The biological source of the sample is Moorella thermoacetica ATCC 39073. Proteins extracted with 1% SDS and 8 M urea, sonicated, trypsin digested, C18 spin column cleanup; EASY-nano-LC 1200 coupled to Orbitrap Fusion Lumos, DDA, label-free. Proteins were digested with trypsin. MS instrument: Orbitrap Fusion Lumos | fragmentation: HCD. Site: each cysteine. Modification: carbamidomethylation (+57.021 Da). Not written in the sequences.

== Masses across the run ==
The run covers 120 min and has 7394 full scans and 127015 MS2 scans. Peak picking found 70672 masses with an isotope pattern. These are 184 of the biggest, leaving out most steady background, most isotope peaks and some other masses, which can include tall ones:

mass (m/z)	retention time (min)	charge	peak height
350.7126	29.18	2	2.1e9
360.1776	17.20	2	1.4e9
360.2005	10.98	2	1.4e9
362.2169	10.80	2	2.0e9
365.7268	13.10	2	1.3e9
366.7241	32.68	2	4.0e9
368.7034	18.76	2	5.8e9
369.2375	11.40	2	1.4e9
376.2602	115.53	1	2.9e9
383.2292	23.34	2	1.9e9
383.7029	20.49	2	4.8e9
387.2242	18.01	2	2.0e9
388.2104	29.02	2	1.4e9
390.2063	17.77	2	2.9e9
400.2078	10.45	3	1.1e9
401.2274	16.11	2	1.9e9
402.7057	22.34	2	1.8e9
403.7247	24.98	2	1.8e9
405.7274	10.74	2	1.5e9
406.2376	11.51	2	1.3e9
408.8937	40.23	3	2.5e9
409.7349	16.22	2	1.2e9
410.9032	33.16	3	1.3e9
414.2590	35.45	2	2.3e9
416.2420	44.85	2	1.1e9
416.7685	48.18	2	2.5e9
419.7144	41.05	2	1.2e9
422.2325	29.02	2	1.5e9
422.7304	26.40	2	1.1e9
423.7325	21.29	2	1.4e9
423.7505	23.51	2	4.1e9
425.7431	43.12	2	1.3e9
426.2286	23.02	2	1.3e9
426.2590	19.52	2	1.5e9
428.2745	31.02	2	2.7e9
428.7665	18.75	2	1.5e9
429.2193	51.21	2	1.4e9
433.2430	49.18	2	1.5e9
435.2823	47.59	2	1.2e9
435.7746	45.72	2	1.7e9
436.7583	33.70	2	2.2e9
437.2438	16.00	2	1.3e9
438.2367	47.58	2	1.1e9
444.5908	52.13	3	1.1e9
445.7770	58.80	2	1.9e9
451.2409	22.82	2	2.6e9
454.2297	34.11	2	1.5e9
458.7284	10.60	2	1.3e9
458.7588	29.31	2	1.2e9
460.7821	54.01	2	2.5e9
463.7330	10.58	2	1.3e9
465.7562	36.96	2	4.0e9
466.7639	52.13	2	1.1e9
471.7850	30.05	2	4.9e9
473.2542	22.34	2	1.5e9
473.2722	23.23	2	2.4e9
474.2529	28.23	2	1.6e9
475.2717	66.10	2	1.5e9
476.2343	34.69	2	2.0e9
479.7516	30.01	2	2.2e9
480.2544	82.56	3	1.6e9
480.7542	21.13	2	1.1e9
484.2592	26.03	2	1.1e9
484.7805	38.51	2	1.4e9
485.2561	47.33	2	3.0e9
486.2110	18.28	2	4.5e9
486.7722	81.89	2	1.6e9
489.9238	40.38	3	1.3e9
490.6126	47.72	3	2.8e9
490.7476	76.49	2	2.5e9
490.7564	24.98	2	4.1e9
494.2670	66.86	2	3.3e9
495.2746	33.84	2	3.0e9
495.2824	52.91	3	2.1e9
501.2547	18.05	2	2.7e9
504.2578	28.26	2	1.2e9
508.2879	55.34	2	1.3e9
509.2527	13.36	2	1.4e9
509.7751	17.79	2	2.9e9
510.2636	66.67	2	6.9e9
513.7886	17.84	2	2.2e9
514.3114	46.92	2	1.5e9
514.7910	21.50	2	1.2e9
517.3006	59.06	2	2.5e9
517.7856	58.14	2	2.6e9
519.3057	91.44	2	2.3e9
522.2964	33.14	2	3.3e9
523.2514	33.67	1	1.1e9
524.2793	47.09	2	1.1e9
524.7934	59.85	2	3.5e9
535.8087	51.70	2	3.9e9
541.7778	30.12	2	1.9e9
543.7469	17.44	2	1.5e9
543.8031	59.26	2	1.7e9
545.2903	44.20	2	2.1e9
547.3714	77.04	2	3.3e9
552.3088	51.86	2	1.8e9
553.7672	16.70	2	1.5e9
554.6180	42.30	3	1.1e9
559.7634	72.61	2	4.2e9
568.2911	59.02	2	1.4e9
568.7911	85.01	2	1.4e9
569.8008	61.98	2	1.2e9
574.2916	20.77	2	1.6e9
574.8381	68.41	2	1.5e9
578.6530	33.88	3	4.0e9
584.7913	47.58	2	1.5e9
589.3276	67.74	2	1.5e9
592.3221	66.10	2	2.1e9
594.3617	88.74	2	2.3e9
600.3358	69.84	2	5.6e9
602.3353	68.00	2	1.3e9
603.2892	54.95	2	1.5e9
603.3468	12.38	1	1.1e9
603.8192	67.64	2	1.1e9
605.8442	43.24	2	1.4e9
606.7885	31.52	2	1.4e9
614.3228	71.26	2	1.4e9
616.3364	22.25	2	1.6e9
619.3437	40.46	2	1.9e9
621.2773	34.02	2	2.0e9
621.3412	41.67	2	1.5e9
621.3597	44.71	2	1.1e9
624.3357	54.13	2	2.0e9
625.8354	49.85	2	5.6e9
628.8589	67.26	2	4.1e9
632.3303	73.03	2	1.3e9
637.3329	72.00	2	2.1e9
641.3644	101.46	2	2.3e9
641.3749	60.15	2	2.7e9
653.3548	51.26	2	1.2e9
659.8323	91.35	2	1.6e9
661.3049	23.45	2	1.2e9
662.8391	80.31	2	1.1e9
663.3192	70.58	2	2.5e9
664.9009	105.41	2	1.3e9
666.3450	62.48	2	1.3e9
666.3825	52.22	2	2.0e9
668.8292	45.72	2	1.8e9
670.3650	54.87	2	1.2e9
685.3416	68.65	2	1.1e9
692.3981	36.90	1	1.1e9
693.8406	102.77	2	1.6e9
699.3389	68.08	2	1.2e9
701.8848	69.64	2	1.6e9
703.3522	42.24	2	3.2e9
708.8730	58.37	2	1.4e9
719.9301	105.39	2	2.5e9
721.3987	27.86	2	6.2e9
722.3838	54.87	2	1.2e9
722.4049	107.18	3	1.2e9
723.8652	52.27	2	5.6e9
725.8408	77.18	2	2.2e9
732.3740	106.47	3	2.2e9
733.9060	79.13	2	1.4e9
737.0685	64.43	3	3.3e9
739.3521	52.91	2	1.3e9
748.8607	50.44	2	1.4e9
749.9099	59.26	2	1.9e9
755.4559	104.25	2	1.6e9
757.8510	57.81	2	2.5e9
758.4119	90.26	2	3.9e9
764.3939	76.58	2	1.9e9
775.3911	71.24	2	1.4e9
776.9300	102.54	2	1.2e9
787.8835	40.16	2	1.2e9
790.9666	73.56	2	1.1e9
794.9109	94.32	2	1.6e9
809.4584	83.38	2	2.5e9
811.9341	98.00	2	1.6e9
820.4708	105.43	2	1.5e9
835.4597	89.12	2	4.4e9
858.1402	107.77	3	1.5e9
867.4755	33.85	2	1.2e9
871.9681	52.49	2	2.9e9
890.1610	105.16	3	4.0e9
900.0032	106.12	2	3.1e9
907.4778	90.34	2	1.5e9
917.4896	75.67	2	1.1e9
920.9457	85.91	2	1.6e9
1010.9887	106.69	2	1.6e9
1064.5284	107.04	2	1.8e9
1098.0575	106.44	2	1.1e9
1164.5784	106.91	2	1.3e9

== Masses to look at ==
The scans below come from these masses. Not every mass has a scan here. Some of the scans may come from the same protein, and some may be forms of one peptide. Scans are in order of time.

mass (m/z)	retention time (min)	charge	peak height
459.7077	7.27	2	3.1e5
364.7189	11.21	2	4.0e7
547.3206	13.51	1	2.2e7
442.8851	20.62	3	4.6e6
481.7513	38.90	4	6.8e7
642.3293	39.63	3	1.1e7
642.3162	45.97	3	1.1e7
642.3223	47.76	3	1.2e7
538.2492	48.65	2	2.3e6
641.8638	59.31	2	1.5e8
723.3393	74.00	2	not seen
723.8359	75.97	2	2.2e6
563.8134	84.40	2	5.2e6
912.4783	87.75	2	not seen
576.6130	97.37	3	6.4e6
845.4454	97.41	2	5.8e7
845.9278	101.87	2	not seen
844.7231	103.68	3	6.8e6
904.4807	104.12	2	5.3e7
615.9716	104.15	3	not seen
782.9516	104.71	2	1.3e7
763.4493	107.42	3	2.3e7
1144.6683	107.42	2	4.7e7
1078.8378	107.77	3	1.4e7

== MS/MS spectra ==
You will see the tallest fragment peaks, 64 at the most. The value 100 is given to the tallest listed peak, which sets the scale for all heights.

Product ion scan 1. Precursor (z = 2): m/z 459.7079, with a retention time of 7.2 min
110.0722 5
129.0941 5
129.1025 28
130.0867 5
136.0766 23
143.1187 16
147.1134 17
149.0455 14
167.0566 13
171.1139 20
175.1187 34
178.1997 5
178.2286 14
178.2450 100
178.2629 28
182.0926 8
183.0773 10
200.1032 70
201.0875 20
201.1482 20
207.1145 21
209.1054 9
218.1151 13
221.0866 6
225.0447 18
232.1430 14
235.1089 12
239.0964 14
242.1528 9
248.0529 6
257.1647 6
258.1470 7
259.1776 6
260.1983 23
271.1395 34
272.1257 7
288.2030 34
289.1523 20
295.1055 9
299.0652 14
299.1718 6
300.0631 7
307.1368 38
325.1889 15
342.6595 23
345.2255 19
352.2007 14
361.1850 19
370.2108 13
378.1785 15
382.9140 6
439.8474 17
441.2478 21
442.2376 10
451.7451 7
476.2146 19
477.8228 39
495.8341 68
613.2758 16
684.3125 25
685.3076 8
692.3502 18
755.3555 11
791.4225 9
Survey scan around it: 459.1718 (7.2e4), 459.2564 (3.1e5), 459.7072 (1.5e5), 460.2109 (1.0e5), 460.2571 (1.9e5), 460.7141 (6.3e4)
Peak labels:
* 175.1187 = y(1)
* 361.1850 = y(3)
* 476.2146 = y(4)
* 613.2758 = y(5)
* 307.1368 = y(5)^2+
* 684.3125 = y(6)
* 342.6595 = y(6)^2+
* 755.3555 = y(7)
* 378.1785 = y(7)^2+
* 235.1089 = b(2)
* 207.1145 = a(2)
* 110.0722 = immonium H
* 136.0766 = immonium Y
Putative peptide: YAAHDGER - very high

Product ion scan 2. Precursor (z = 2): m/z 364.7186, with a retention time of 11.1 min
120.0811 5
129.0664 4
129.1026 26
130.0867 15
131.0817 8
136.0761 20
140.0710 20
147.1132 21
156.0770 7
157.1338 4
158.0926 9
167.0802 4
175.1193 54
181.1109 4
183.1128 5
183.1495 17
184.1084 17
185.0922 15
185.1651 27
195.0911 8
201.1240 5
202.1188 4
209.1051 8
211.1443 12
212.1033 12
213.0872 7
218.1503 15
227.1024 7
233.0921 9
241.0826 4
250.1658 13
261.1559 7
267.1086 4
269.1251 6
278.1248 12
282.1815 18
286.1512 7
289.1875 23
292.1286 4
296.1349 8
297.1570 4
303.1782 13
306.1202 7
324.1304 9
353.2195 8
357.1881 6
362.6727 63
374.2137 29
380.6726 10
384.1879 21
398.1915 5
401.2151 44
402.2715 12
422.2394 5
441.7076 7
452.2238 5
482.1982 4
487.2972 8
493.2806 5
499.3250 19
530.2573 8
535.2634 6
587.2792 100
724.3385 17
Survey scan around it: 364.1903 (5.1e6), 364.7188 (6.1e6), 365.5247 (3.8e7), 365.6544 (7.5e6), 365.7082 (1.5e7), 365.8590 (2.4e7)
Peak labels:
* 147.1132 = y(1)
* 218.1503 = y(2)
* 289.1875 = y(3)
* 402.2715 = y(4)
* 499.3250 = y(5)
* 250.1658 = y(5)^2+
* 129.1026 = y(1)-H2O
* 130.0867 = y(1)-NH3
* 201.1240 = y(2)-NH3
* 212.1033 = b(2)-H2O
* 213.0872 = b(2)-NH3
* 422.2394 = b(4)-H2O
* 493.2806 = b(5)-H2O
* 202.1188 = a(2)
Putative peptide: QTPLAAK - very high
Probably co-isolated: VISAHGEPER (3+, m/z 365.52): y(1) 175.1193, y(3) 401.2151, y(4) 530.2573, y(5) 587.2792, y(6) 724.3385

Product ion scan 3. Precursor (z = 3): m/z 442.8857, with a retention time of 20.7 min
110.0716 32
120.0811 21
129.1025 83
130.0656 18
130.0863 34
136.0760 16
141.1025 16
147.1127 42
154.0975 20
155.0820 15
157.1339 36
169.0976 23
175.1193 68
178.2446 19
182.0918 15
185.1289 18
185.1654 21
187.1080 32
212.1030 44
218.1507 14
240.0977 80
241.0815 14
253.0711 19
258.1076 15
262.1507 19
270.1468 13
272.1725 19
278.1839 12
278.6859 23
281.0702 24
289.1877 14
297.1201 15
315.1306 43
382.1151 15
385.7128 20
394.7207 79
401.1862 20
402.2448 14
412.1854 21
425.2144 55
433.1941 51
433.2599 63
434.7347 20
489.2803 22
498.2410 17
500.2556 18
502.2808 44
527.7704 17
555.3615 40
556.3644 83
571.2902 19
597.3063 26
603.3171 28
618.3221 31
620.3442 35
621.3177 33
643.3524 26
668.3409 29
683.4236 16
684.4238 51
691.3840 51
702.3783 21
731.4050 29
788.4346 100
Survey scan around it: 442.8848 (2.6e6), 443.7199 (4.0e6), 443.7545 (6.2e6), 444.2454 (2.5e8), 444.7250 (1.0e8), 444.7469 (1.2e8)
Peak labels:
* 175.1193 = y(1)
* 262.1507 = y(2)
* 489.2803 = y(4)
* 618.3221 = y(5)
* 731.4050 = y(6)
* 434.7347 = y(7)^2+
* 527.7704 = y(9)^2+
* 110.0716 = immonium H
Putative peptide: NGTADHLENISR - high

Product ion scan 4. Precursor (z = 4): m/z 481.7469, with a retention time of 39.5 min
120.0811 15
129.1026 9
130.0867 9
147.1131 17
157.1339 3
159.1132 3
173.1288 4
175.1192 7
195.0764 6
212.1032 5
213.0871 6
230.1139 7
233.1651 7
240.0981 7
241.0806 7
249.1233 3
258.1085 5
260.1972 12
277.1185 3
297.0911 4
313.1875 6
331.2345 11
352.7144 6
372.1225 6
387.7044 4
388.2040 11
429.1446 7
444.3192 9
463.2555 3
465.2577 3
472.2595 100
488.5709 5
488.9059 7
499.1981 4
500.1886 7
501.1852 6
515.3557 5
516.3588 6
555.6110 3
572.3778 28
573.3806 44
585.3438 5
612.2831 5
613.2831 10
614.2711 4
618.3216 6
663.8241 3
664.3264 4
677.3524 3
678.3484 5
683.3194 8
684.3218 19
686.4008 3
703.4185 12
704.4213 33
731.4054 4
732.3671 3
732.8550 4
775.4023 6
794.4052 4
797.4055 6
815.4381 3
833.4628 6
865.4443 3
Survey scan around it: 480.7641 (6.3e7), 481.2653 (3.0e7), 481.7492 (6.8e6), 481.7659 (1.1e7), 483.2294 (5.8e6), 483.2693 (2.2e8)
Relative to scan 3, this peptide measures about 597.32 Da heavier. Shared peaks include scan 3's y(1), y(5) and y(6).
Peak labels:
* 175.1192 = y(1)
* 618.3216 = y(5)
* 731.4054 = y(6)
* 663.8241 = y(12)^2+
* 488.5709 = y(13)^3+
* 233.1651 = a(2)
* 212.1032 = internal GTA-H2O
* 230.1139 = internal GTA
* 120.0811 = immonium F
* 488.9059 = y(13)^3+ isotope
* 664.3264 = y(12)^2+ isotope
Putative peptide: FITVHNGTADHLENISR - high
Probably co-isolated: QEMGALALK (2+, m/z 480.76): y(1) 147.1131, b(2) 258.1085, y(2) 260.1972, y(3) 331.2345, y(4) 444.3192, y(5) 515.3557, y(6) 572.3778, y(7) 703.4185

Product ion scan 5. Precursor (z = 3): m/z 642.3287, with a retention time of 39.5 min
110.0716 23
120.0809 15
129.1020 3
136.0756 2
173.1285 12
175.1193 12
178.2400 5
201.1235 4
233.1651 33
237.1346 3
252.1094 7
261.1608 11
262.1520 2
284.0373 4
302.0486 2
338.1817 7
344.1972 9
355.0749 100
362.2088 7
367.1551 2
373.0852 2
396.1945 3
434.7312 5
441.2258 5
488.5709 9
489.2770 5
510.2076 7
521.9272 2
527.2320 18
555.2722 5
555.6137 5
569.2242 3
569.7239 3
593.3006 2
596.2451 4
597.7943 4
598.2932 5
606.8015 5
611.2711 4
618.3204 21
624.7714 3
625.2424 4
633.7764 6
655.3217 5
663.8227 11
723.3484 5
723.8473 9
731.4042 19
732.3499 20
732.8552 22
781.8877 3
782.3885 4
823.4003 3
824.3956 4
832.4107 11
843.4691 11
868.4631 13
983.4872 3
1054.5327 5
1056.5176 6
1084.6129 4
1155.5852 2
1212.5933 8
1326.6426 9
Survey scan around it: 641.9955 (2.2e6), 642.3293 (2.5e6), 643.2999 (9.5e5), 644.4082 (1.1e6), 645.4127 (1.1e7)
Peak labels:
* 175.1193 = y(1)
* 262.1520 = y(2)
* 489.2770 = y(4)
* 618.3204 = y(5)
* 731.4042 = y(6)
* 868.4631 = y(7)
* 434.7312 = y(7)^2+
* 983.4872 = y(8)
* 1054.5327 = y(9)
* 1155.5852 = y(10)
* 1212.5933 = y(11)
* 606.8015 = y(11)^2+
* 1326.6426 = y(12)
* 663.8227 = y(12)^2+
* 732.3499 = y(13)^2+
* 781.8877 = y(14)^2+
* 832.4107 = y(15)^2+
* 555.2722 = y(15)^3+
* 261.1608 = b(2)
* 362.2088 = b(3)
* 1056.5176 = b(10)
* 597.7943 = y(11)-H2O^2+
* 598.2932 = y(11)-NH3^2+
* 723.3484 = y(13)-H2O^2+
* 723.8473 = y(13)-NH3^2+
* 344.1972 = b(3)-H2O
* 823.4003 = b(15)-NH3^2+
* 233.1651 = a(2)
* 173.1285 = internal TV-CO
* 201.1235 = internal TV
* 237.1346 = internal VH
* 252.1094 = internal HN
* 338.1817 = internal TVH
* 110.0716 = immonium H
* 120.0809 = immonium F
* 732.8552 = y(13)^2+ isotope
* 782.3885 = y(14)^2+ isotope
Putative peptide: FITVHNGTADHLENISR isolated at M+1 - very high

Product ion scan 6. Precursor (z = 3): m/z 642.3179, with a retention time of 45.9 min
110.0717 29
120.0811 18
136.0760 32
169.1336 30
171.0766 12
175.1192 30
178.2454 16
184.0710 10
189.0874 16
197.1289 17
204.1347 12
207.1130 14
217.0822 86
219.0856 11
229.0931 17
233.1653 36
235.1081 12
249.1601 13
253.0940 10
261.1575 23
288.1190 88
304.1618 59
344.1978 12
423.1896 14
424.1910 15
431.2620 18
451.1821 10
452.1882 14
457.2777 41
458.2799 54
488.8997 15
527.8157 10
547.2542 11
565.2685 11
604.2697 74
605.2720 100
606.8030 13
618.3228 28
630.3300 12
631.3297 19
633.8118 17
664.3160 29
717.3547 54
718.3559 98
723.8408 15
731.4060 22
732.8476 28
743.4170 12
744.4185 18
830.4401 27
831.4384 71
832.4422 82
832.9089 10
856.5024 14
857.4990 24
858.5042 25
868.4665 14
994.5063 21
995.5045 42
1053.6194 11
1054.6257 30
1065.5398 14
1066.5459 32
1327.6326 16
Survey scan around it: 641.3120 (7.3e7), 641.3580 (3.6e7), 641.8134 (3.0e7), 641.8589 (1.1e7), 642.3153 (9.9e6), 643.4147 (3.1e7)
Relative to scan 4, the neutral mass is about 0.97 Da heavier. Recurring here: scan 4's y(1), y(5) and y(6). Shifted by that mass, divided by the ion's charge: scan 4's y(12)^2+ to 664.3160.
Peak labels:
* 175.1192 = y(1)
* 618.3228 = y(5)
* 731.4060 = y(6)
* 868.4665 = y(7)
* 606.8030 = y(11)^2+
* 1327.6326 = y(12)
* 664.3160 = y(12)^2+
* 732.8476 = y(13)^2+
* 832.9089 = y(15)^2+
* 261.1575 = b(2)
* 723.8408 = y(13)-H2O^2+
* 344.1978 = b(3)-H2O
* 233.1653 = a(2)
* 110.0717 = immonium H
* 120.0811 = immonium F
Putative peptide: FITVHN(+0.98)GTADHLENISR - high

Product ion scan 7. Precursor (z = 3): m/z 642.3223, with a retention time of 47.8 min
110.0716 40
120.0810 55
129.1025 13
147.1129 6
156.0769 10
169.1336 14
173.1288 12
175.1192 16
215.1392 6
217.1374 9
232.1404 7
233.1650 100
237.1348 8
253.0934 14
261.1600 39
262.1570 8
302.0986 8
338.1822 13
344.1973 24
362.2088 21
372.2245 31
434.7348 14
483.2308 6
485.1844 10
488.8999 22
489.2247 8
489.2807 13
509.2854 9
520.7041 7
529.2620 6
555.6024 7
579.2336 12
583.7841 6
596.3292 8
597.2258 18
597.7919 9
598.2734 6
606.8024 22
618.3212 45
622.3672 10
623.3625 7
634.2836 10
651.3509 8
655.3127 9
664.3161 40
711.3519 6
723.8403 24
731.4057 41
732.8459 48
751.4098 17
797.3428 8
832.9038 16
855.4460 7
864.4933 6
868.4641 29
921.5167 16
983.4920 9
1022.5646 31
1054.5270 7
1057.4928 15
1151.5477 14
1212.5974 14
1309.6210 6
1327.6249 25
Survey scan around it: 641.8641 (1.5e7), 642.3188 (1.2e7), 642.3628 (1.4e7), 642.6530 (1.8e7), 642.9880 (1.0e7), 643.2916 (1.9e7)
The same precursor as scan 6, but 2 min later. The peaks in common include scan 6's y(5), y(6), y(7), y(11)^2+, y(12), y(12)^2+, y(13)^2+ and y(15)^2+.
Peak labels:
* 175.1192 = y(1)
* 489.2807 = y(4)
* 618.3212 = y(5)
* 731.4057 = y(6)
* 868.4641 = y(7)
* 434.7348 = y(7)^2+
* 983.4920 = y(8)
* 1054.5270 = y(9)
* 1212.5974 = y(11)
* 606.8024 = y(11)^2+
* 1327.6249 = y(12)
* 664.3161 = y(12)^2+
* 732.8459 = y(13)^2+
* 832.9038 = y(15)^2+
* 555.6024 = y(15)^3+
* 261.1600 = b(2)
* 362.2088 = b(3)
* 1057.4928 = b(10)
* 1309.6210 = y(12)-H2O
* 655.3127 = y(12)-H2O^2+
* 723.8403 = y(13)-H2O^2+
* 344.1973 = b(3)-H2O
* 233.1650 = a(2)
* 215.1392 = internal IT
* 237.1348 = internal VH
* 253.0934 = internal HN(+0.98)
* 338.1822 = internal TVH
* 110.0716 = immonium H
* 120.0810 = immonium F
Putative peptide: FITVHN(+0.98)GTADHLENISR - very high

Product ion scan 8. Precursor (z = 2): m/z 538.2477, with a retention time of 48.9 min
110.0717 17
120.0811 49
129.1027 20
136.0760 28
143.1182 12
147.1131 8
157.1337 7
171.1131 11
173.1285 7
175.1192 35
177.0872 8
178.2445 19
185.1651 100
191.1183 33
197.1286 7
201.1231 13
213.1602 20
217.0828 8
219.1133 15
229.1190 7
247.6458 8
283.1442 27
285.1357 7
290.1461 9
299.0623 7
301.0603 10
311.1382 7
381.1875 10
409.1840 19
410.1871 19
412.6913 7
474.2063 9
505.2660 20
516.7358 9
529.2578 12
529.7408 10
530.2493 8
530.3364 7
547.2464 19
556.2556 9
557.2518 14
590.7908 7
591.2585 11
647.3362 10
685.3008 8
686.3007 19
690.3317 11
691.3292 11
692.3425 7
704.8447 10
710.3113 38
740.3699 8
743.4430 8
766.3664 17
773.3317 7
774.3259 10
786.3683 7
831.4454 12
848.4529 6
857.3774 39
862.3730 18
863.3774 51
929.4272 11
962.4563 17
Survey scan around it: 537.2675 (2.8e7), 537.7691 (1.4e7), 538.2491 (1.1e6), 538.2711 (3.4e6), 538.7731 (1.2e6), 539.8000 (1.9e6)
Peak labels:
* 175.1192 = y(1)
* 290.1461 = y(2)
* 547.2464 = y(4)
* 710.3113 = y(5)
* 857.3774 = y(6)
* 219.1133 = b(2)
* 191.1183 = a(2)
* 120.0811 = immonium F
* 136.0760 = immonium Y
Putative peptide: AFFYQEDR - very high

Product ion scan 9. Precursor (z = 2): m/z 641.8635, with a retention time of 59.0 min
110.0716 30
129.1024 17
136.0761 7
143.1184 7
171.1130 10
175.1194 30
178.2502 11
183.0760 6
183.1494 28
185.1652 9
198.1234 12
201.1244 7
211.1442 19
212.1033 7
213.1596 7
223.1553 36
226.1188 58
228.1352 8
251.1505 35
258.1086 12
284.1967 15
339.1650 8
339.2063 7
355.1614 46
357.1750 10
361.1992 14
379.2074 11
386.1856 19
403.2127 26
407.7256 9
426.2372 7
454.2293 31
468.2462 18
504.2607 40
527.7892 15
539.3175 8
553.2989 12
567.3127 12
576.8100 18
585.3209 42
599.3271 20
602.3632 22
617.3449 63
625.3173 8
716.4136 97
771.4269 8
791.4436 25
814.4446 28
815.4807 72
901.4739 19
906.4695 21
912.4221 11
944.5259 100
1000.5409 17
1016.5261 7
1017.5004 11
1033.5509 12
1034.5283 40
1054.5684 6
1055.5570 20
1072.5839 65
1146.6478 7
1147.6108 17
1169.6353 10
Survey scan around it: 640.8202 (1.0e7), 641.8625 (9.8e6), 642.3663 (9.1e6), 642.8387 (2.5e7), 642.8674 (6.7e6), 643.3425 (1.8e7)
Peak labels:
* 175.1194 = y(1)
* 403.2127 = y(3)
* 504.2607 = y(4)
* 617.3449 = y(5)
* 716.4136 = y(6)
* 815.4807 = y(7)
* 944.5259 = y(8)
* 1072.5839 = y(9)
* 1169.6353 = y(10)
* 585.3209 = y(10)^2+
* 211.1442 = b(2)
* 339.2063 = b(3)
* 468.2462 = b(4)
* 567.3127 = b(5)
* 386.1856 = y(3)-NH3
* 1054.5684 = y(9)-H2O
* 1055.5570 = y(9)-NH3
* 527.7892 = y(9)-H2O^2+
* 576.8100 = y(10)-NH3^2+
* 183.1494 = a(2)
* 539.3175 = a(5)
* 185.1652 = internal VI-CO
* 198.1234 = internal PQ-CO
* 213.1596 = internal VI
* 226.1188 = internal PQ
* 258.1086 = internal QE
* 339.1650 = internal QEV-H2O
* 355.1614 = internal PQE
* 357.1750 = internal QEV
* 454.2293 = internal PQEV
* 553.2989 = internal PQEVV
Putative peptide: LPQEVVITPMR - very high
Probably co-isolated: AVIVSPDLGGVTR (2+, m/z 642.37): b(2) 171.1130, b(3) 284.1967, y(6) 602.3632, y(8) 814.4446, y(9) 901.4739, y(10) 1000.5409

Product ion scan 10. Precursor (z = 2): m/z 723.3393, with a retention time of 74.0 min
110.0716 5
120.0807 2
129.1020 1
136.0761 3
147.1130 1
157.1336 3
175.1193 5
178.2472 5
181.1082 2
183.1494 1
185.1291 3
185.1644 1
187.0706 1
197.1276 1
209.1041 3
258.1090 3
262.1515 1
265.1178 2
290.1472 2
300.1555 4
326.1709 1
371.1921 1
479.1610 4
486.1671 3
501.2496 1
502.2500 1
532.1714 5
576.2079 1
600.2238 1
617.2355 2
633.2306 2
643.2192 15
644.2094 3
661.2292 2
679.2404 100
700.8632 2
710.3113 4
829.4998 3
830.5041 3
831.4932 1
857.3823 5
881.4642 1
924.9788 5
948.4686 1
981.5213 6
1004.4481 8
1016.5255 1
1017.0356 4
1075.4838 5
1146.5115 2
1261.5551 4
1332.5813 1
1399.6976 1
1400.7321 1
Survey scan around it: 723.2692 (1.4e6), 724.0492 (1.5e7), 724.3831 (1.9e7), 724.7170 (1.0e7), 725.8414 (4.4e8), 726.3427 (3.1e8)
Compared with scan 8, the neutral mass is about 370.18 Da heavier. The peaks in common include that scan's y(1), y(2), y(5) and y(6).
Peak labels:
* 175.1193 = y(1)
* 290.1472 = y(2)
* 710.3113 = y(5)
* 857.3823 = y(6)
* 1004.4481 = y(7)
* 1075.4838 = y(8)
* 1146.5115 = y(9)
* 1261.5551 = y(10)
* 1332.5813 = y(11)
* 185.1291 = b(2)
* 300.1555 = b(3)
* 371.1921 = b(4)
* 157.1336 = a(2)
* 258.1090 = internal ADA
* 120.0807 = immonium F
* 136.0761 = immonium Y
Putative peptide: LADAAFFYQEDR - very high

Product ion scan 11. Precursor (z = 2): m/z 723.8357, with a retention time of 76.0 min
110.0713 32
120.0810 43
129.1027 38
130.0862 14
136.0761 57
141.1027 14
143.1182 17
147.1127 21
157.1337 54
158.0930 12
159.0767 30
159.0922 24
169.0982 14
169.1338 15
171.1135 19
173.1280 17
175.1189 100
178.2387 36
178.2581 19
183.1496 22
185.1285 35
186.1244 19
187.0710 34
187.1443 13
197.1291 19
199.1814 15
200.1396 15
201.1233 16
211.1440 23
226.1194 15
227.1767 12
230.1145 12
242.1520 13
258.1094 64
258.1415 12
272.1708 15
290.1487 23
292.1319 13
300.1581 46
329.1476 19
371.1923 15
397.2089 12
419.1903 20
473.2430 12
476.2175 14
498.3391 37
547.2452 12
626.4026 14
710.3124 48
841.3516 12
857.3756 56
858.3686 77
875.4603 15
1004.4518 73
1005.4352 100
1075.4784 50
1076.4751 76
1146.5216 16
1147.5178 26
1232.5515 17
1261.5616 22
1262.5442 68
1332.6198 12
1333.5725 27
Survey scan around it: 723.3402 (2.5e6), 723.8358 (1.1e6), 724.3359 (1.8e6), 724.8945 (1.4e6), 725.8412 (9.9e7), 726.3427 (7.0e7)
Peak labels:
* 175.1189 = y(1)
* 290.1487 = y(2)
* 419.1903 = y(3)
* 547.2452 = y(4)
* 710.3124 = y(5)
* 857.3756 = y(6)
* 1004.4518 = y(7)
* 1075.4784 = y(8)
* 1146.5216 = y(9)
* 1261.5616 = y(10)
* 185.1285 = b(2)
* 300.1581 = b(3)
* 371.1923 = b(4)
* 158.0930 = y(1)-NH3
* 157.1337 = a(2)
* 258.1094 = internal ADA
* 329.1476 = internal ADAA
* 120.0810 = immonium F
* 136.0761 = immonium Y
* 1076.4751 = y(8) isotope
* 1147.5178 = y(9) isotope
Putative peptide: LADAAFFYQEDR isolated at M+1 - low

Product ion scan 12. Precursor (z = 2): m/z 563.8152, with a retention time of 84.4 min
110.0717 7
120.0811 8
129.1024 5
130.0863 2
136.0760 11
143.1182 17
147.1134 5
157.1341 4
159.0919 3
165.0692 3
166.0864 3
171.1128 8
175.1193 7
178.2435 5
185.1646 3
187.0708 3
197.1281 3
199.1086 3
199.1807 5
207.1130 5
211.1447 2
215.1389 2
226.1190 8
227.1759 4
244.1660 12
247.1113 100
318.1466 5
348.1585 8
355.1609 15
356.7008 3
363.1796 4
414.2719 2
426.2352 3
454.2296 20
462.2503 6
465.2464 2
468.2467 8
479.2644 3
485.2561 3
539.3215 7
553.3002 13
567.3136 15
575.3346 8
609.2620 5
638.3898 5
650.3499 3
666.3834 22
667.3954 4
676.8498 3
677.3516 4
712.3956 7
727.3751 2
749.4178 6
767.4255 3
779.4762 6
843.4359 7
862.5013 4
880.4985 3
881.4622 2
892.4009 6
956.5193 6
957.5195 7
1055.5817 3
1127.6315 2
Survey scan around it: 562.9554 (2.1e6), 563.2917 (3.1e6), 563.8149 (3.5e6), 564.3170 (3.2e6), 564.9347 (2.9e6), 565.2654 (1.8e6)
Against scan 9, this peptide measures about 156.10 Da lighter. Shared peaks include scan 9's b(2), b(4) and b(5). Shifted by that mass: scan 9's y(3) to 247.1113 (y(2) here), y(4) to 348.1585 (y(3) here).
Peak labels:
* 247.1113 = y(2)
* 348.1585 = y(3)
* 211.1447 = b(2)
* 468.2467 = b(4)
* 567.3136 = b(5)
* 666.3834 = b(6)
* 779.4762 = b(7)
* 862.5013 = b(8)-H2O
* 539.3215 = a(5)
* 638.3898 = a(6)
* 355.1609 = internal PQE
* 454.2296 = internal PQEV
* 553.3002 = internal PQEVV
Putative peptide: LPQEVVITPM - very high

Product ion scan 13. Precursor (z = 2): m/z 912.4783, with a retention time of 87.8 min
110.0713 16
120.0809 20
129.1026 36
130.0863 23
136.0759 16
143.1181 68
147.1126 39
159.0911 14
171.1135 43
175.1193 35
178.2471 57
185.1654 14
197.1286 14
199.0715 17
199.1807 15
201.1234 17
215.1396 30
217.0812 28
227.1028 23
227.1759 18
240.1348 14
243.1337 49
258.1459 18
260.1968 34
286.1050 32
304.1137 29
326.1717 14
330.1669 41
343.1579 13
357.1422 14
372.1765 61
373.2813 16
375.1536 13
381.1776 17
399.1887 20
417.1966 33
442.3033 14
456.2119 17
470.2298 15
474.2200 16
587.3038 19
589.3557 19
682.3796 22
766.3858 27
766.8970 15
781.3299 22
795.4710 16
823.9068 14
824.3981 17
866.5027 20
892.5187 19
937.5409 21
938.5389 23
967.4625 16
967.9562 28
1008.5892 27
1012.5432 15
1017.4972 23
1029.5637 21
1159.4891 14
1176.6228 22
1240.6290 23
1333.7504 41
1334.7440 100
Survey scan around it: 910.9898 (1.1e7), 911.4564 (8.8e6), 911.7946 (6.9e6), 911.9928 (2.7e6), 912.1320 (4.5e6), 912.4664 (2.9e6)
Peak labels:
* 147.1126 = y(1)
* 1240.6290 = y(11)
* 243.1337 = b(2)
* 372.1765 = b(3)
* 129.1026 = y(1)-H2O
* 130.0863 = y(1)-NH3
* 201.1234 = y(2)-NH3
* 1029.5637 = y(10)-CH4SO
* 1176.6228 = y(11)-CH4SO
* 215.1396 = a(2)
* 120.0809 = immonium F
Putative peptide: LEEIVFQESLGTM(+15.99)LAK - high

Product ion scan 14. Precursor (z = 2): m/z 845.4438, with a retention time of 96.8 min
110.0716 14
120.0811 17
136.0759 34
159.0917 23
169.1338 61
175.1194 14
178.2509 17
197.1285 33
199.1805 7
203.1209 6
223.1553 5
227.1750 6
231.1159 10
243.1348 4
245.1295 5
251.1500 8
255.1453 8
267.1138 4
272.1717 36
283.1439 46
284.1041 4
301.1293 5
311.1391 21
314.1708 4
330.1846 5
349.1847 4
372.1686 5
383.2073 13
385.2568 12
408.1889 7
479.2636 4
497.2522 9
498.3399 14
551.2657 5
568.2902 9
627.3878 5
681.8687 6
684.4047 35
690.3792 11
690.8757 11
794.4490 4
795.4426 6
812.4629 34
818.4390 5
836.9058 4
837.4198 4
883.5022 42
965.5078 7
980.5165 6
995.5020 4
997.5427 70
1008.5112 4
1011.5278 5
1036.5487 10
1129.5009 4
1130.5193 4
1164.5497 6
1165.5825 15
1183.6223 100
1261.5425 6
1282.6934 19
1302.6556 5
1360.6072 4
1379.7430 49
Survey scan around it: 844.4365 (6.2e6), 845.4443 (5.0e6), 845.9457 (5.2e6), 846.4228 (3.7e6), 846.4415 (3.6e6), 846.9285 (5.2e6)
Peak labels:
* 175.1194 = y(1)
* 272.1717 = y(2)
* 385.2568 = y(3)
* 498.3399 = y(4)
* 627.3878 = y(5)
* 684.4047 = y(6)
* 812.4629 = y(7)
* 883.5022 = y(8)
* 997.5427 = y(9)
* 1183.6223 = y(10)
* 1282.6934 = y(11)
* 1379.7430 = y(12)
* 690.3792 = y(12)^2+
* 311.1391 = b(2)
* 408.1889 = b(3)
* 255.1453 = y(2)-NH3
* 794.4490 = y(7)-H2O
* 795.4426 = y(7)-NH3
* 980.5165 = y(9)-NH3
* 681.8687 = y(12)-NH3^2+
* 283.1439 = a(2)
* 169.1338 = internal PV-CO
* 197.1285 = internal PV
* 199.1805 = internal LL-CO
* 227.1750 = internal LL
* 243.1348 = internal EL
* 245.1295 = internal FP
* 301.1293 = internal WN
* 372.1686 = internal WNA
* 383.2073 = internal PVW
* 497.2522 = internal PVWN
* 568.2902 = internal PVWNA
* 120.0811 = immonium F
* 136.0759 = immonium Y
* 159.0917 = immonium W
* 690.8757 = y(12)^2+ isotope
Putative peptide: YFPVWNAQGELLPR - very high

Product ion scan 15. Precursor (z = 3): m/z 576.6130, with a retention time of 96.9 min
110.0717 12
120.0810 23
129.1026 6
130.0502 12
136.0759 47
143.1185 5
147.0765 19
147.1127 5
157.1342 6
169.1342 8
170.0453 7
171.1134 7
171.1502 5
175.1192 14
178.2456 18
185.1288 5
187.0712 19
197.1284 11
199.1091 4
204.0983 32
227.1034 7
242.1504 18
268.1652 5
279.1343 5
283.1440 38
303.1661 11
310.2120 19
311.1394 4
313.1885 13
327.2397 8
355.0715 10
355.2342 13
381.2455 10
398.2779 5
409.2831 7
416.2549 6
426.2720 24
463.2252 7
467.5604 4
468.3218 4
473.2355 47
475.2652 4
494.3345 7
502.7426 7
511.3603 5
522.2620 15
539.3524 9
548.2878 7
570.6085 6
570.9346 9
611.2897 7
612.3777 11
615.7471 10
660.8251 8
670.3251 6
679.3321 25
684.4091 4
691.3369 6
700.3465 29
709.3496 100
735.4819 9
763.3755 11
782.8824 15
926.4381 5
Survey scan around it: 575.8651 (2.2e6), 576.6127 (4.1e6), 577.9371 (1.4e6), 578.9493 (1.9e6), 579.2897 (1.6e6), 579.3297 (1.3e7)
Peak labels:
* 175.1192 = y(1)
* 611.2897 = y(10)^2+
* 660.8251 = y(11)^2+
* 709.3496 = y(12)^2+
* 473.2355 = y(12)^3+
* 782.8824 = y(13)^2+
* 522.2620 = y(13)^3+
* 311.1394 = b(2)
* 700.3465 = y(12)-H2O^2+
* 283.1440 = a(2)
* 570.6085 = precursor-H2O^3+
* 570.9346 = precursor-NH3^3+
* 120.0810 = immonium F
* 136.0759 = immonium Y
Putative peptide: YFPVWNAQGELLPR with a calcium ion in place of two protons (+37.947 Da); the site is not settled - very low

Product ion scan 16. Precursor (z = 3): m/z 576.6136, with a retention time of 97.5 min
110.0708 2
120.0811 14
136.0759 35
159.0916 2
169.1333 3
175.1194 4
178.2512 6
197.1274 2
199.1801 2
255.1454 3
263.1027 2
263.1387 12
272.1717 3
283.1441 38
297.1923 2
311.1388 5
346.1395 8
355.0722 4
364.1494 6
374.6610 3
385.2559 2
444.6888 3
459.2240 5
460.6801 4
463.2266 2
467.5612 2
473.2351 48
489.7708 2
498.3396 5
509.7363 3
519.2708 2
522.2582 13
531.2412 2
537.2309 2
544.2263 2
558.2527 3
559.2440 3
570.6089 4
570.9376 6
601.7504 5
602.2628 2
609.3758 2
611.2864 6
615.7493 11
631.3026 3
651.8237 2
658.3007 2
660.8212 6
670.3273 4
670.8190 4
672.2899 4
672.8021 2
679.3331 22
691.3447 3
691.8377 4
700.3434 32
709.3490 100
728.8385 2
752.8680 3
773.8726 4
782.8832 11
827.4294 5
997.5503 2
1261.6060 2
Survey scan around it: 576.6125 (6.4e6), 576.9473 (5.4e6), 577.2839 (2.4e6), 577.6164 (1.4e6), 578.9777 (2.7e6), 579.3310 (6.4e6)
Against scan 14, this peptide measures about 37.95 Da heavier. Shared peaks include that scan's b(2), y(1), y(2), y(3) and y(4). Shifted by that mass, divided by the ion's charge: that scan's y(12)^2+ to 709.3490.
Peak labels:
* 175.1194 = y(1)
* 272.1717 = y(2)
* 385.2559 = y(3)
* 498.3396 = y(4)
* 611.2864 = y(10)^2+
* 660.8212 = y(11)^2+
* 709.3490 = y(12)^2+
* 473.2351 = y(12)^3+
* 782.8832 = y(13)^2+
* 522.2582 = y(13)^3+
* 311.1388 = b(2)
* 255.1454 = y(2)-NH3
* 509.7363 = y(9)-NH3^2+
* 700.3434 = y(12)-H2O^2+
* 773.8726 = y(13)-H2O^2+
* 283.1441 = a(2)
* 570.6089 = precursor-H2O^3+
* 570.9376 = precursor-NH3^3+
* 169.1333 = internal PV-CO
* 197.1274 = internal PV
* 120.0811 = immonium F
* 136.0759 = immonium Y
* 159.0916 = immonium W
Putative peptide: YFPVWNAQGELLPR plus a calcium ion in place of two protons (+37.947 Da), site not determined - high

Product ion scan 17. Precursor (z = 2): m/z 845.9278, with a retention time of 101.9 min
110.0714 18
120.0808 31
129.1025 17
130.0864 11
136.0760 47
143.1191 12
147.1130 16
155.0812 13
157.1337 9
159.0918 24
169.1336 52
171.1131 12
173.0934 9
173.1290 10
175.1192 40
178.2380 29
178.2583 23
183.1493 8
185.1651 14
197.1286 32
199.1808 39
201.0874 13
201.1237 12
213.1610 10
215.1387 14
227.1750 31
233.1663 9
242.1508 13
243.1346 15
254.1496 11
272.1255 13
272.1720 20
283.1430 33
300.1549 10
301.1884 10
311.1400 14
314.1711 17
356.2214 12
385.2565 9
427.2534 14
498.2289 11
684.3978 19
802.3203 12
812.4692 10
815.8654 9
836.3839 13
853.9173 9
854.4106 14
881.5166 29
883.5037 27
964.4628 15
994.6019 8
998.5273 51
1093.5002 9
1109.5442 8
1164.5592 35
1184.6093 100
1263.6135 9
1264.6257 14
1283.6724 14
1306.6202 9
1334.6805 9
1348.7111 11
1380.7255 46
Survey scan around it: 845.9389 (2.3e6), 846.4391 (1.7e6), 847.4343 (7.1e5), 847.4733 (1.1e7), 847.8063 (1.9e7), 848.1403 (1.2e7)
Relative to scan 14, this peptide measures about 0.97 Da heavier. Recurring here: that scan's b(2), y(1), y(2), y(3), y(6), y(7) and y(8). Shifted by that mass: scan 14's y(9) to 998.5273, y(10) to 1184.6093, y(11) to 1283.6724, y(12) to 1380.7255.
Peak labels:
* 175.1192 = y(1)
* 272.1720 = y(2)
* 385.2565 = y(3)
* 684.3978 = y(6)
* 812.4692 = y(7)
* 883.5037 = y(8)
* 998.5273 = y(9)
* 1184.6093 = y(10)
* 1283.6724 = y(11)
* 1380.7255 = y(12)
* 311.1400 = b(2)
* 1306.6202 = b(11)
* 283.1430 = a(2)
* 300.1549 = internal GEL
* 356.2214 = internal ELL
* 120.0808 = immonium F
* 136.0760 = immonium Y
* 159.0918 = immonium W
Putative peptide: YFPVWN(+0.98)AQGELLPR - high

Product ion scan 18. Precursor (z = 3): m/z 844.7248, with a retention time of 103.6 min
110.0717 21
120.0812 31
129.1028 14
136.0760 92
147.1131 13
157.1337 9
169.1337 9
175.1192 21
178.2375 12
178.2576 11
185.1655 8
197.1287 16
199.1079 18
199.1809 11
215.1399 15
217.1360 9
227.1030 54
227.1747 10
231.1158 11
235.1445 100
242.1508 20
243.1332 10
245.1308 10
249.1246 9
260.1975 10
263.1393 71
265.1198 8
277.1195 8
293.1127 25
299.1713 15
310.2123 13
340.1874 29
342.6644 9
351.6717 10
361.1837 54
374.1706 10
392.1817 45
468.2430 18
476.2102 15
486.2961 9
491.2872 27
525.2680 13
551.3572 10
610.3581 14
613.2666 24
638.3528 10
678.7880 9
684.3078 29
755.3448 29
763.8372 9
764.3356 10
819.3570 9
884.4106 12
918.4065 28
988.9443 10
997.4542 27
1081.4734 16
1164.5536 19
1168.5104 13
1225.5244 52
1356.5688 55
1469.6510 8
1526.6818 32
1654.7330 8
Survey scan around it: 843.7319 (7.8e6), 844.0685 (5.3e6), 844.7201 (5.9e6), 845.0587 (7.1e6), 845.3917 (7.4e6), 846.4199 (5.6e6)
Compared with scan 1, the neutral mass is about 1613.75 Da heavier. Recurring here: that scan's y(1), y(3), y(4), y(5), y(6) and y(7).
Peak labels:
* 175.1192 = y(1)
* 361.1837 = y(3)
* 476.2102 = y(4)
* 613.2666 = y(5)
* 684.3078 = y(6)
* 755.3448 = y(7)
* 918.4065 = y(8)
* 1081.4734 = y(9)
* 1168.5104 = y(10)
* 1225.5244 = y(11)
* 1356.5688 = y(12)
* 678.7880 = y(12)^2+
* 1469.6510 = y(13)
* 1526.6818 = y(14)
* 763.8372 = y(14)^2+
* 1654.7330 = y(15)
* 884.4106 = y(16)^2+
* 997.4542 = y(18)^2+
* 263.1393 = b(2)
* 392.1817 = b(3)
* 819.3570 = y(15)-NH3^2+
* 988.9443 = y(18)-NH3^2+
* 245.1308 = b(2)-H2O
* 374.1706 = b(3)-H2O
* 235.1445 = a(2)
* 199.1079 = internal PE-CO
* 215.1399 = internal EL-CO
* 227.1030 = internal PE
* 242.1508 = internal LQ
* 243.1332 = internal EL
* 249.1246 = internal EF-CO
* 265.1198 = internal YE-CO
* 277.1195 = internal EF
* 293.1127 = internal YE
* 299.1713 = internal LQG
* 340.1874 = internal PEL
* 468.2430 = internal PELQ
* 525.2680 = internal PELQG
* 638.3528 = internal PELQGI
* 110.0717 = immonium H
* 120.0812 = immonium F
* 136.0760 = immonium Y
* 764.3356 = y(14)^2+ isotope
Putative peptide: VYEFPELQGIMGSYYAAHDGER - very high

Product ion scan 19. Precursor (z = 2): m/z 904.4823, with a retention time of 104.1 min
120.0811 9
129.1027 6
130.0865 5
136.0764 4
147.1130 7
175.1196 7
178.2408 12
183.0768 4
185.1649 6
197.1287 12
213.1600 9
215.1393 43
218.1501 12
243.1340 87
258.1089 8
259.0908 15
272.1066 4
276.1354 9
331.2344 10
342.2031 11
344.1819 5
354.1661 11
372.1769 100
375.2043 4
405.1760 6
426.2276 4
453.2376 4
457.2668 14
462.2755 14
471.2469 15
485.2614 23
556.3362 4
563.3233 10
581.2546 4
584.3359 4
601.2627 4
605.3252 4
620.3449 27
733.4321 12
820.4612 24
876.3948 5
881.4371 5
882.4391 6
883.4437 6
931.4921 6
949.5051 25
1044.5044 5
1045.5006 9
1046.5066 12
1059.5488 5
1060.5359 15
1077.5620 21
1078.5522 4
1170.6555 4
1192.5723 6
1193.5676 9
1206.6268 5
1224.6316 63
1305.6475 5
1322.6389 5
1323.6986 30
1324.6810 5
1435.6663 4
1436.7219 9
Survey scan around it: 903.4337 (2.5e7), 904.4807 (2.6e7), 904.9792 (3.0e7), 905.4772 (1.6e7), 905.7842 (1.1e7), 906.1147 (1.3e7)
Relative to scan 13, the neutral mass is about 15.99 Da lighter. The peaks in common include that scan's b(2), b(3) and y(1). Shifted by that mass: scan 13's y(11) to 1224.6316.
Peak labels:
* 147.1130 = y(1)
* 218.1501 = y(2)
* 331.2344 = y(3)
* 462.2755 = y(4)
* 563.3233 = y(5)
* 620.3449 = y(6)
* 733.4321 = y(7)
* 820.4612 = y(8)
* 949.5051 = y(9)
* 1077.5620 = y(10)
* 1224.6316 = y(11)
* 1323.6986 = y(12)
* 243.1340 = b(2)
* 372.1769 = b(3)
* 485.2614 = b(4)
* 584.3359 = b(5)
* 129.1027 = y(1)-H2O
* 130.0865 = y(1)-NH3
* 931.4921 = y(9)-H2O
* 1059.5488 = y(10)-H2O
* 1060.5359 = y(10)-NH3
* 1206.6268 = y(11)-H2O
* 354.1661 = b(3)-H2O
* 215.1393 = a(2)
* 344.1819 = a(3)
* 457.2668 = a(4)
* 556.3362 = a(5)
* 185.1649 = internal IV-CO
* 213.1600 = internal IV
* 258.1089 = internal QE
* 259.0908 = internal EE
* 276.1354 = internal FQ
* 342.2031 = internal EIV
* 375.2043 = internal VFQ
* 405.1760 = internal FQE
* 471.2469 = internal EEIV
* 120.0811 = immonium F
Putative peptide: LEEIVFQESLGTMLAK - very high

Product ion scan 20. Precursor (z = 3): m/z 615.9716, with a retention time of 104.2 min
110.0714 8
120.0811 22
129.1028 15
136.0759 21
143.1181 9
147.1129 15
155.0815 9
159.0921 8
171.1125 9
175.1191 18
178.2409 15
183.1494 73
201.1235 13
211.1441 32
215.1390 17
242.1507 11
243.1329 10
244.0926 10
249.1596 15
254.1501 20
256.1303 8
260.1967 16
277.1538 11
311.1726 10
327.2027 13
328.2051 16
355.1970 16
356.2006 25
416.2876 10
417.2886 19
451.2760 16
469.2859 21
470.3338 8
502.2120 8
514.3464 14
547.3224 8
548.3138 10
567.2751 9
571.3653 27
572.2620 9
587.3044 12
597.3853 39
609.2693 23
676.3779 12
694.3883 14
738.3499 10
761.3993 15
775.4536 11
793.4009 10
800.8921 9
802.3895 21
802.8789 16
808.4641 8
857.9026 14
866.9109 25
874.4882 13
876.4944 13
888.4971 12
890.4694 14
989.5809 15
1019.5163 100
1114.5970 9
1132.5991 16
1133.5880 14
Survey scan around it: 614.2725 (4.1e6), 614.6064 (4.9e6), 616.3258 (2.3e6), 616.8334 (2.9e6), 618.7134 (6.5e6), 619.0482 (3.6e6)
Peak labels: -
Putative peptide: unidentified

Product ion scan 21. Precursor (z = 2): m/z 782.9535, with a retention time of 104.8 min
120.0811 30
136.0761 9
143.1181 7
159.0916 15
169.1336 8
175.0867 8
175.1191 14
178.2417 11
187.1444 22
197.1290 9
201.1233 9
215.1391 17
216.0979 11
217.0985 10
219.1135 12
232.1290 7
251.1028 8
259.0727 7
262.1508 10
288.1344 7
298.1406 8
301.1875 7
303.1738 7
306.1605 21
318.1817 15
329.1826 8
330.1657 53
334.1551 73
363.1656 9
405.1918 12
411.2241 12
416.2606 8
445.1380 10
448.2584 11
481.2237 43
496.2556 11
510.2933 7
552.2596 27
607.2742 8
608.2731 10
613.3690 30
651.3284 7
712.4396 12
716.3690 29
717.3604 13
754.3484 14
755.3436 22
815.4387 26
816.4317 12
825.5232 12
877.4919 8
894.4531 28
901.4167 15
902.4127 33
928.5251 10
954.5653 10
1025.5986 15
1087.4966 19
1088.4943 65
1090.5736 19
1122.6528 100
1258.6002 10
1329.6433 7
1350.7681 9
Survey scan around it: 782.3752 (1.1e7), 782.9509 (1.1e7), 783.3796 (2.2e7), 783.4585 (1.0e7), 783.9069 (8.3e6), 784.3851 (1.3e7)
Peak labels:
* 175.1191 = y(1)
* 613.3690 = y(5)
* 712.4396 = y(6)
* 825.5232 = y(7)
* 954.5653 = y(8)
* 1025.5986 = y(9)
* 1122.6528 = y(10)
* 1350.7681 = y(12)
* 215.1391 = b(2)
* 330.1657 = b(3)
* 197.1290 = b(2)-H2O
* 187.1444 = a(2)
* 298.1406 = internal PAE
* 411.2241 = internal LPAE
* 510.2933 = internal PAELV
Putative peptide: TLDLPAELVPLVER - very high

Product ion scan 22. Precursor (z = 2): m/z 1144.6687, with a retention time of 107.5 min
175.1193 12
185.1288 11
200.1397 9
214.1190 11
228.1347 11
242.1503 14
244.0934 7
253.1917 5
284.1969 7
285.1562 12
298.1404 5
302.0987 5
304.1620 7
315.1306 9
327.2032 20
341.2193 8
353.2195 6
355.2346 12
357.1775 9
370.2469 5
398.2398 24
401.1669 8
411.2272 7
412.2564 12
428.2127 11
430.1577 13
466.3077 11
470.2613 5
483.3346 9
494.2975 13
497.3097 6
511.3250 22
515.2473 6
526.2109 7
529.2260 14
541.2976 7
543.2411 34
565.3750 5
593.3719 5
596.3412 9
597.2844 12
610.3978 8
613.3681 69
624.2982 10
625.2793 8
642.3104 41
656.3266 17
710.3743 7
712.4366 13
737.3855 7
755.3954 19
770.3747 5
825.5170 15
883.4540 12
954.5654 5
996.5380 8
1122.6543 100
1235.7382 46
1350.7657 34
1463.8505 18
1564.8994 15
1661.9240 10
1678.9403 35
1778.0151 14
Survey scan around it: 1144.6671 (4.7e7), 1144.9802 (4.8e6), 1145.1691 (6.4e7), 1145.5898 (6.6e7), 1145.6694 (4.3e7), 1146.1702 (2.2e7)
Compared with scan 21, the neutral mass is about 723.43 Da heavier. Shared peaks include that scan's y(1), y(5), y(6), y(7), y(8), y(10) and y(12).
Peak labels:
* 175.1193 = y(1)
* 304.1620 = y(2)
* 613.3681 = y(5)
* 712.4366 = y(6)
* 825.5170 = y(7)
* 954.5654 = y(8)
* 1122.6543 = y(10)
* 1235.7382 = y(11)
* 1350.7657 = y(12)
* 1463.8505 = y(13)
* 1564.8994 = y(14)
* 1678.9403 = y(15)
* 1778.0151 = y(16)
* 185.1288 = b(2)
* 284.1969 = b(3)
* 398.2398 = b(4)
* 511.3250 = b(5)
* 610.3978 = b(6)
* 596.3412 = y(5)-NH3
* 1661.9240 = y(15)-NH3
* 494.2975 = b(5)-NH3
* 593.3719 = b(6)-NH3
* 370.2469 = a(4)
* 200.1397 = internal NL-CO
* 214.1190 = internal VN
* 228.1347 = internal NL
* 285.1562 = internal AVN
* 298.1404 = internal PAE
* 327.2032 = internal VNL
* 411.2272 = internal LPAE
Putative peptide: LAVNLVNTLDLPAELVPLVER - very high

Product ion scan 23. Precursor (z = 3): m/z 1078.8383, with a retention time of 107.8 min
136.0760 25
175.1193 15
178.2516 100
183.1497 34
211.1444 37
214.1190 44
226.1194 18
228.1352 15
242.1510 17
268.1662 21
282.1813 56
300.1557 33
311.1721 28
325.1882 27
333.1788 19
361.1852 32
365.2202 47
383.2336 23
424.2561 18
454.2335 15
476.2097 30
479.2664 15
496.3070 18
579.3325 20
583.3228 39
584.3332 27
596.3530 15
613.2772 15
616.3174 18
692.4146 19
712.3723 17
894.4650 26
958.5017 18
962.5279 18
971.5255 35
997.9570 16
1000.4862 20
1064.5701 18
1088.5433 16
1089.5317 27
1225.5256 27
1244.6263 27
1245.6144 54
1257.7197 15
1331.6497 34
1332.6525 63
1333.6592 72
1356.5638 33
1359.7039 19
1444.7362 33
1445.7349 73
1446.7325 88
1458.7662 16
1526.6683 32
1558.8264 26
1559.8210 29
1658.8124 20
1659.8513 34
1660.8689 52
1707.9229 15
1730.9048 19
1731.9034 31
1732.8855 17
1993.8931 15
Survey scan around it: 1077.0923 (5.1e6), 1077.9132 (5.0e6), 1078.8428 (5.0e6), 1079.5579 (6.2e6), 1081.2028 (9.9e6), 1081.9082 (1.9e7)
Peak labels:
* 175.1193 = y(1)
* 361.1852 = y(3)
* 476.2097 = y(4)
* 1225.5256 = y(11)
* 1356.5638 = y(12)
* 1526.6683 = y(14)
* 1993.8931 = y(18)
* 300.1557 = b(3)
* 136.0760 = immonium Y
Putative peptide: ADLVTAMVYEFPELQGIMGSYYAAHDGER isolated at M+1 - high

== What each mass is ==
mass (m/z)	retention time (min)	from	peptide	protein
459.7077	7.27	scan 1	YAAHDGER	glyS
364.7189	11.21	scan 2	QTPLAAK	glyS
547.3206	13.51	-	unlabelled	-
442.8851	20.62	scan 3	NGTADHLENISR	glyS
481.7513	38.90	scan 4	FITVHNGTADHLENISR	glyS
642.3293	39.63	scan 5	FITVHNGTADHLENISR isolated at M+1	glyS
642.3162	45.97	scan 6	FITVHN(+0.98)GTADHLENISR	glyS
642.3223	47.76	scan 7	FITVHN(+0.98)GTADHLENISR	glyS
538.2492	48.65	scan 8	AFFYQEDR	glyS
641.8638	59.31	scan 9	LPQEVVITPMR	glyS
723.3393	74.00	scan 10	LADAAFFYQEDR	glyS
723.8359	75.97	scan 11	LADAAFFYQEDR isolated at M+1 (uncertain)	glyS, if the peptide is right
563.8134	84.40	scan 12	LPQEVVITPM	glyS
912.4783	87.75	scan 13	LEEIVFQESLGTM(+15.99)LAK	glyS
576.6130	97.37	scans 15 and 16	YFPVWNAQGELLPR, carrying a calcium ion in place of two protons (+37.947 Da) at an undetermined site	glyS
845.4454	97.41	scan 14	YFPVWNAQGELLPR	glyS
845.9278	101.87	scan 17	YFPVWN(+0.98)AQGELLPR	glyS
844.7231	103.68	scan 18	VYEFPELQGIMGSYYAAHDGER	glyS
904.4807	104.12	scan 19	LEEIVFQESLGTMLAK	glyS
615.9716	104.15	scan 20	unlabelled	-
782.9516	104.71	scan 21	TLDLPAELVPLVER	glyS
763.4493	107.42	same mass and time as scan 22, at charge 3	LAVNLVNTLDLPAELVPLVER	glyS
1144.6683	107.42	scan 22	LAVNLVNTLDLPAELVPLVER	glyS
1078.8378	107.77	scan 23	ADLVTAMVYEFPELQGIMGSYYAAHDGER isolated at M+1	glyS

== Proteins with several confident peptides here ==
- Scans 1, 2, 3, 4, 5, 6, 7, 8, 9, 10, 12, 13, 14, 16, 17, 18, 19, 21, 22 and 23: 14 peptides of Glycine--tRNA ligase beta subunit (glyS, Q2RKV5). These scans cover residues 270-280, 285-315, 325-343, 347-362, 369-389 and 396-424 of its 694 residues. Scans 11 and 15 may belong here too.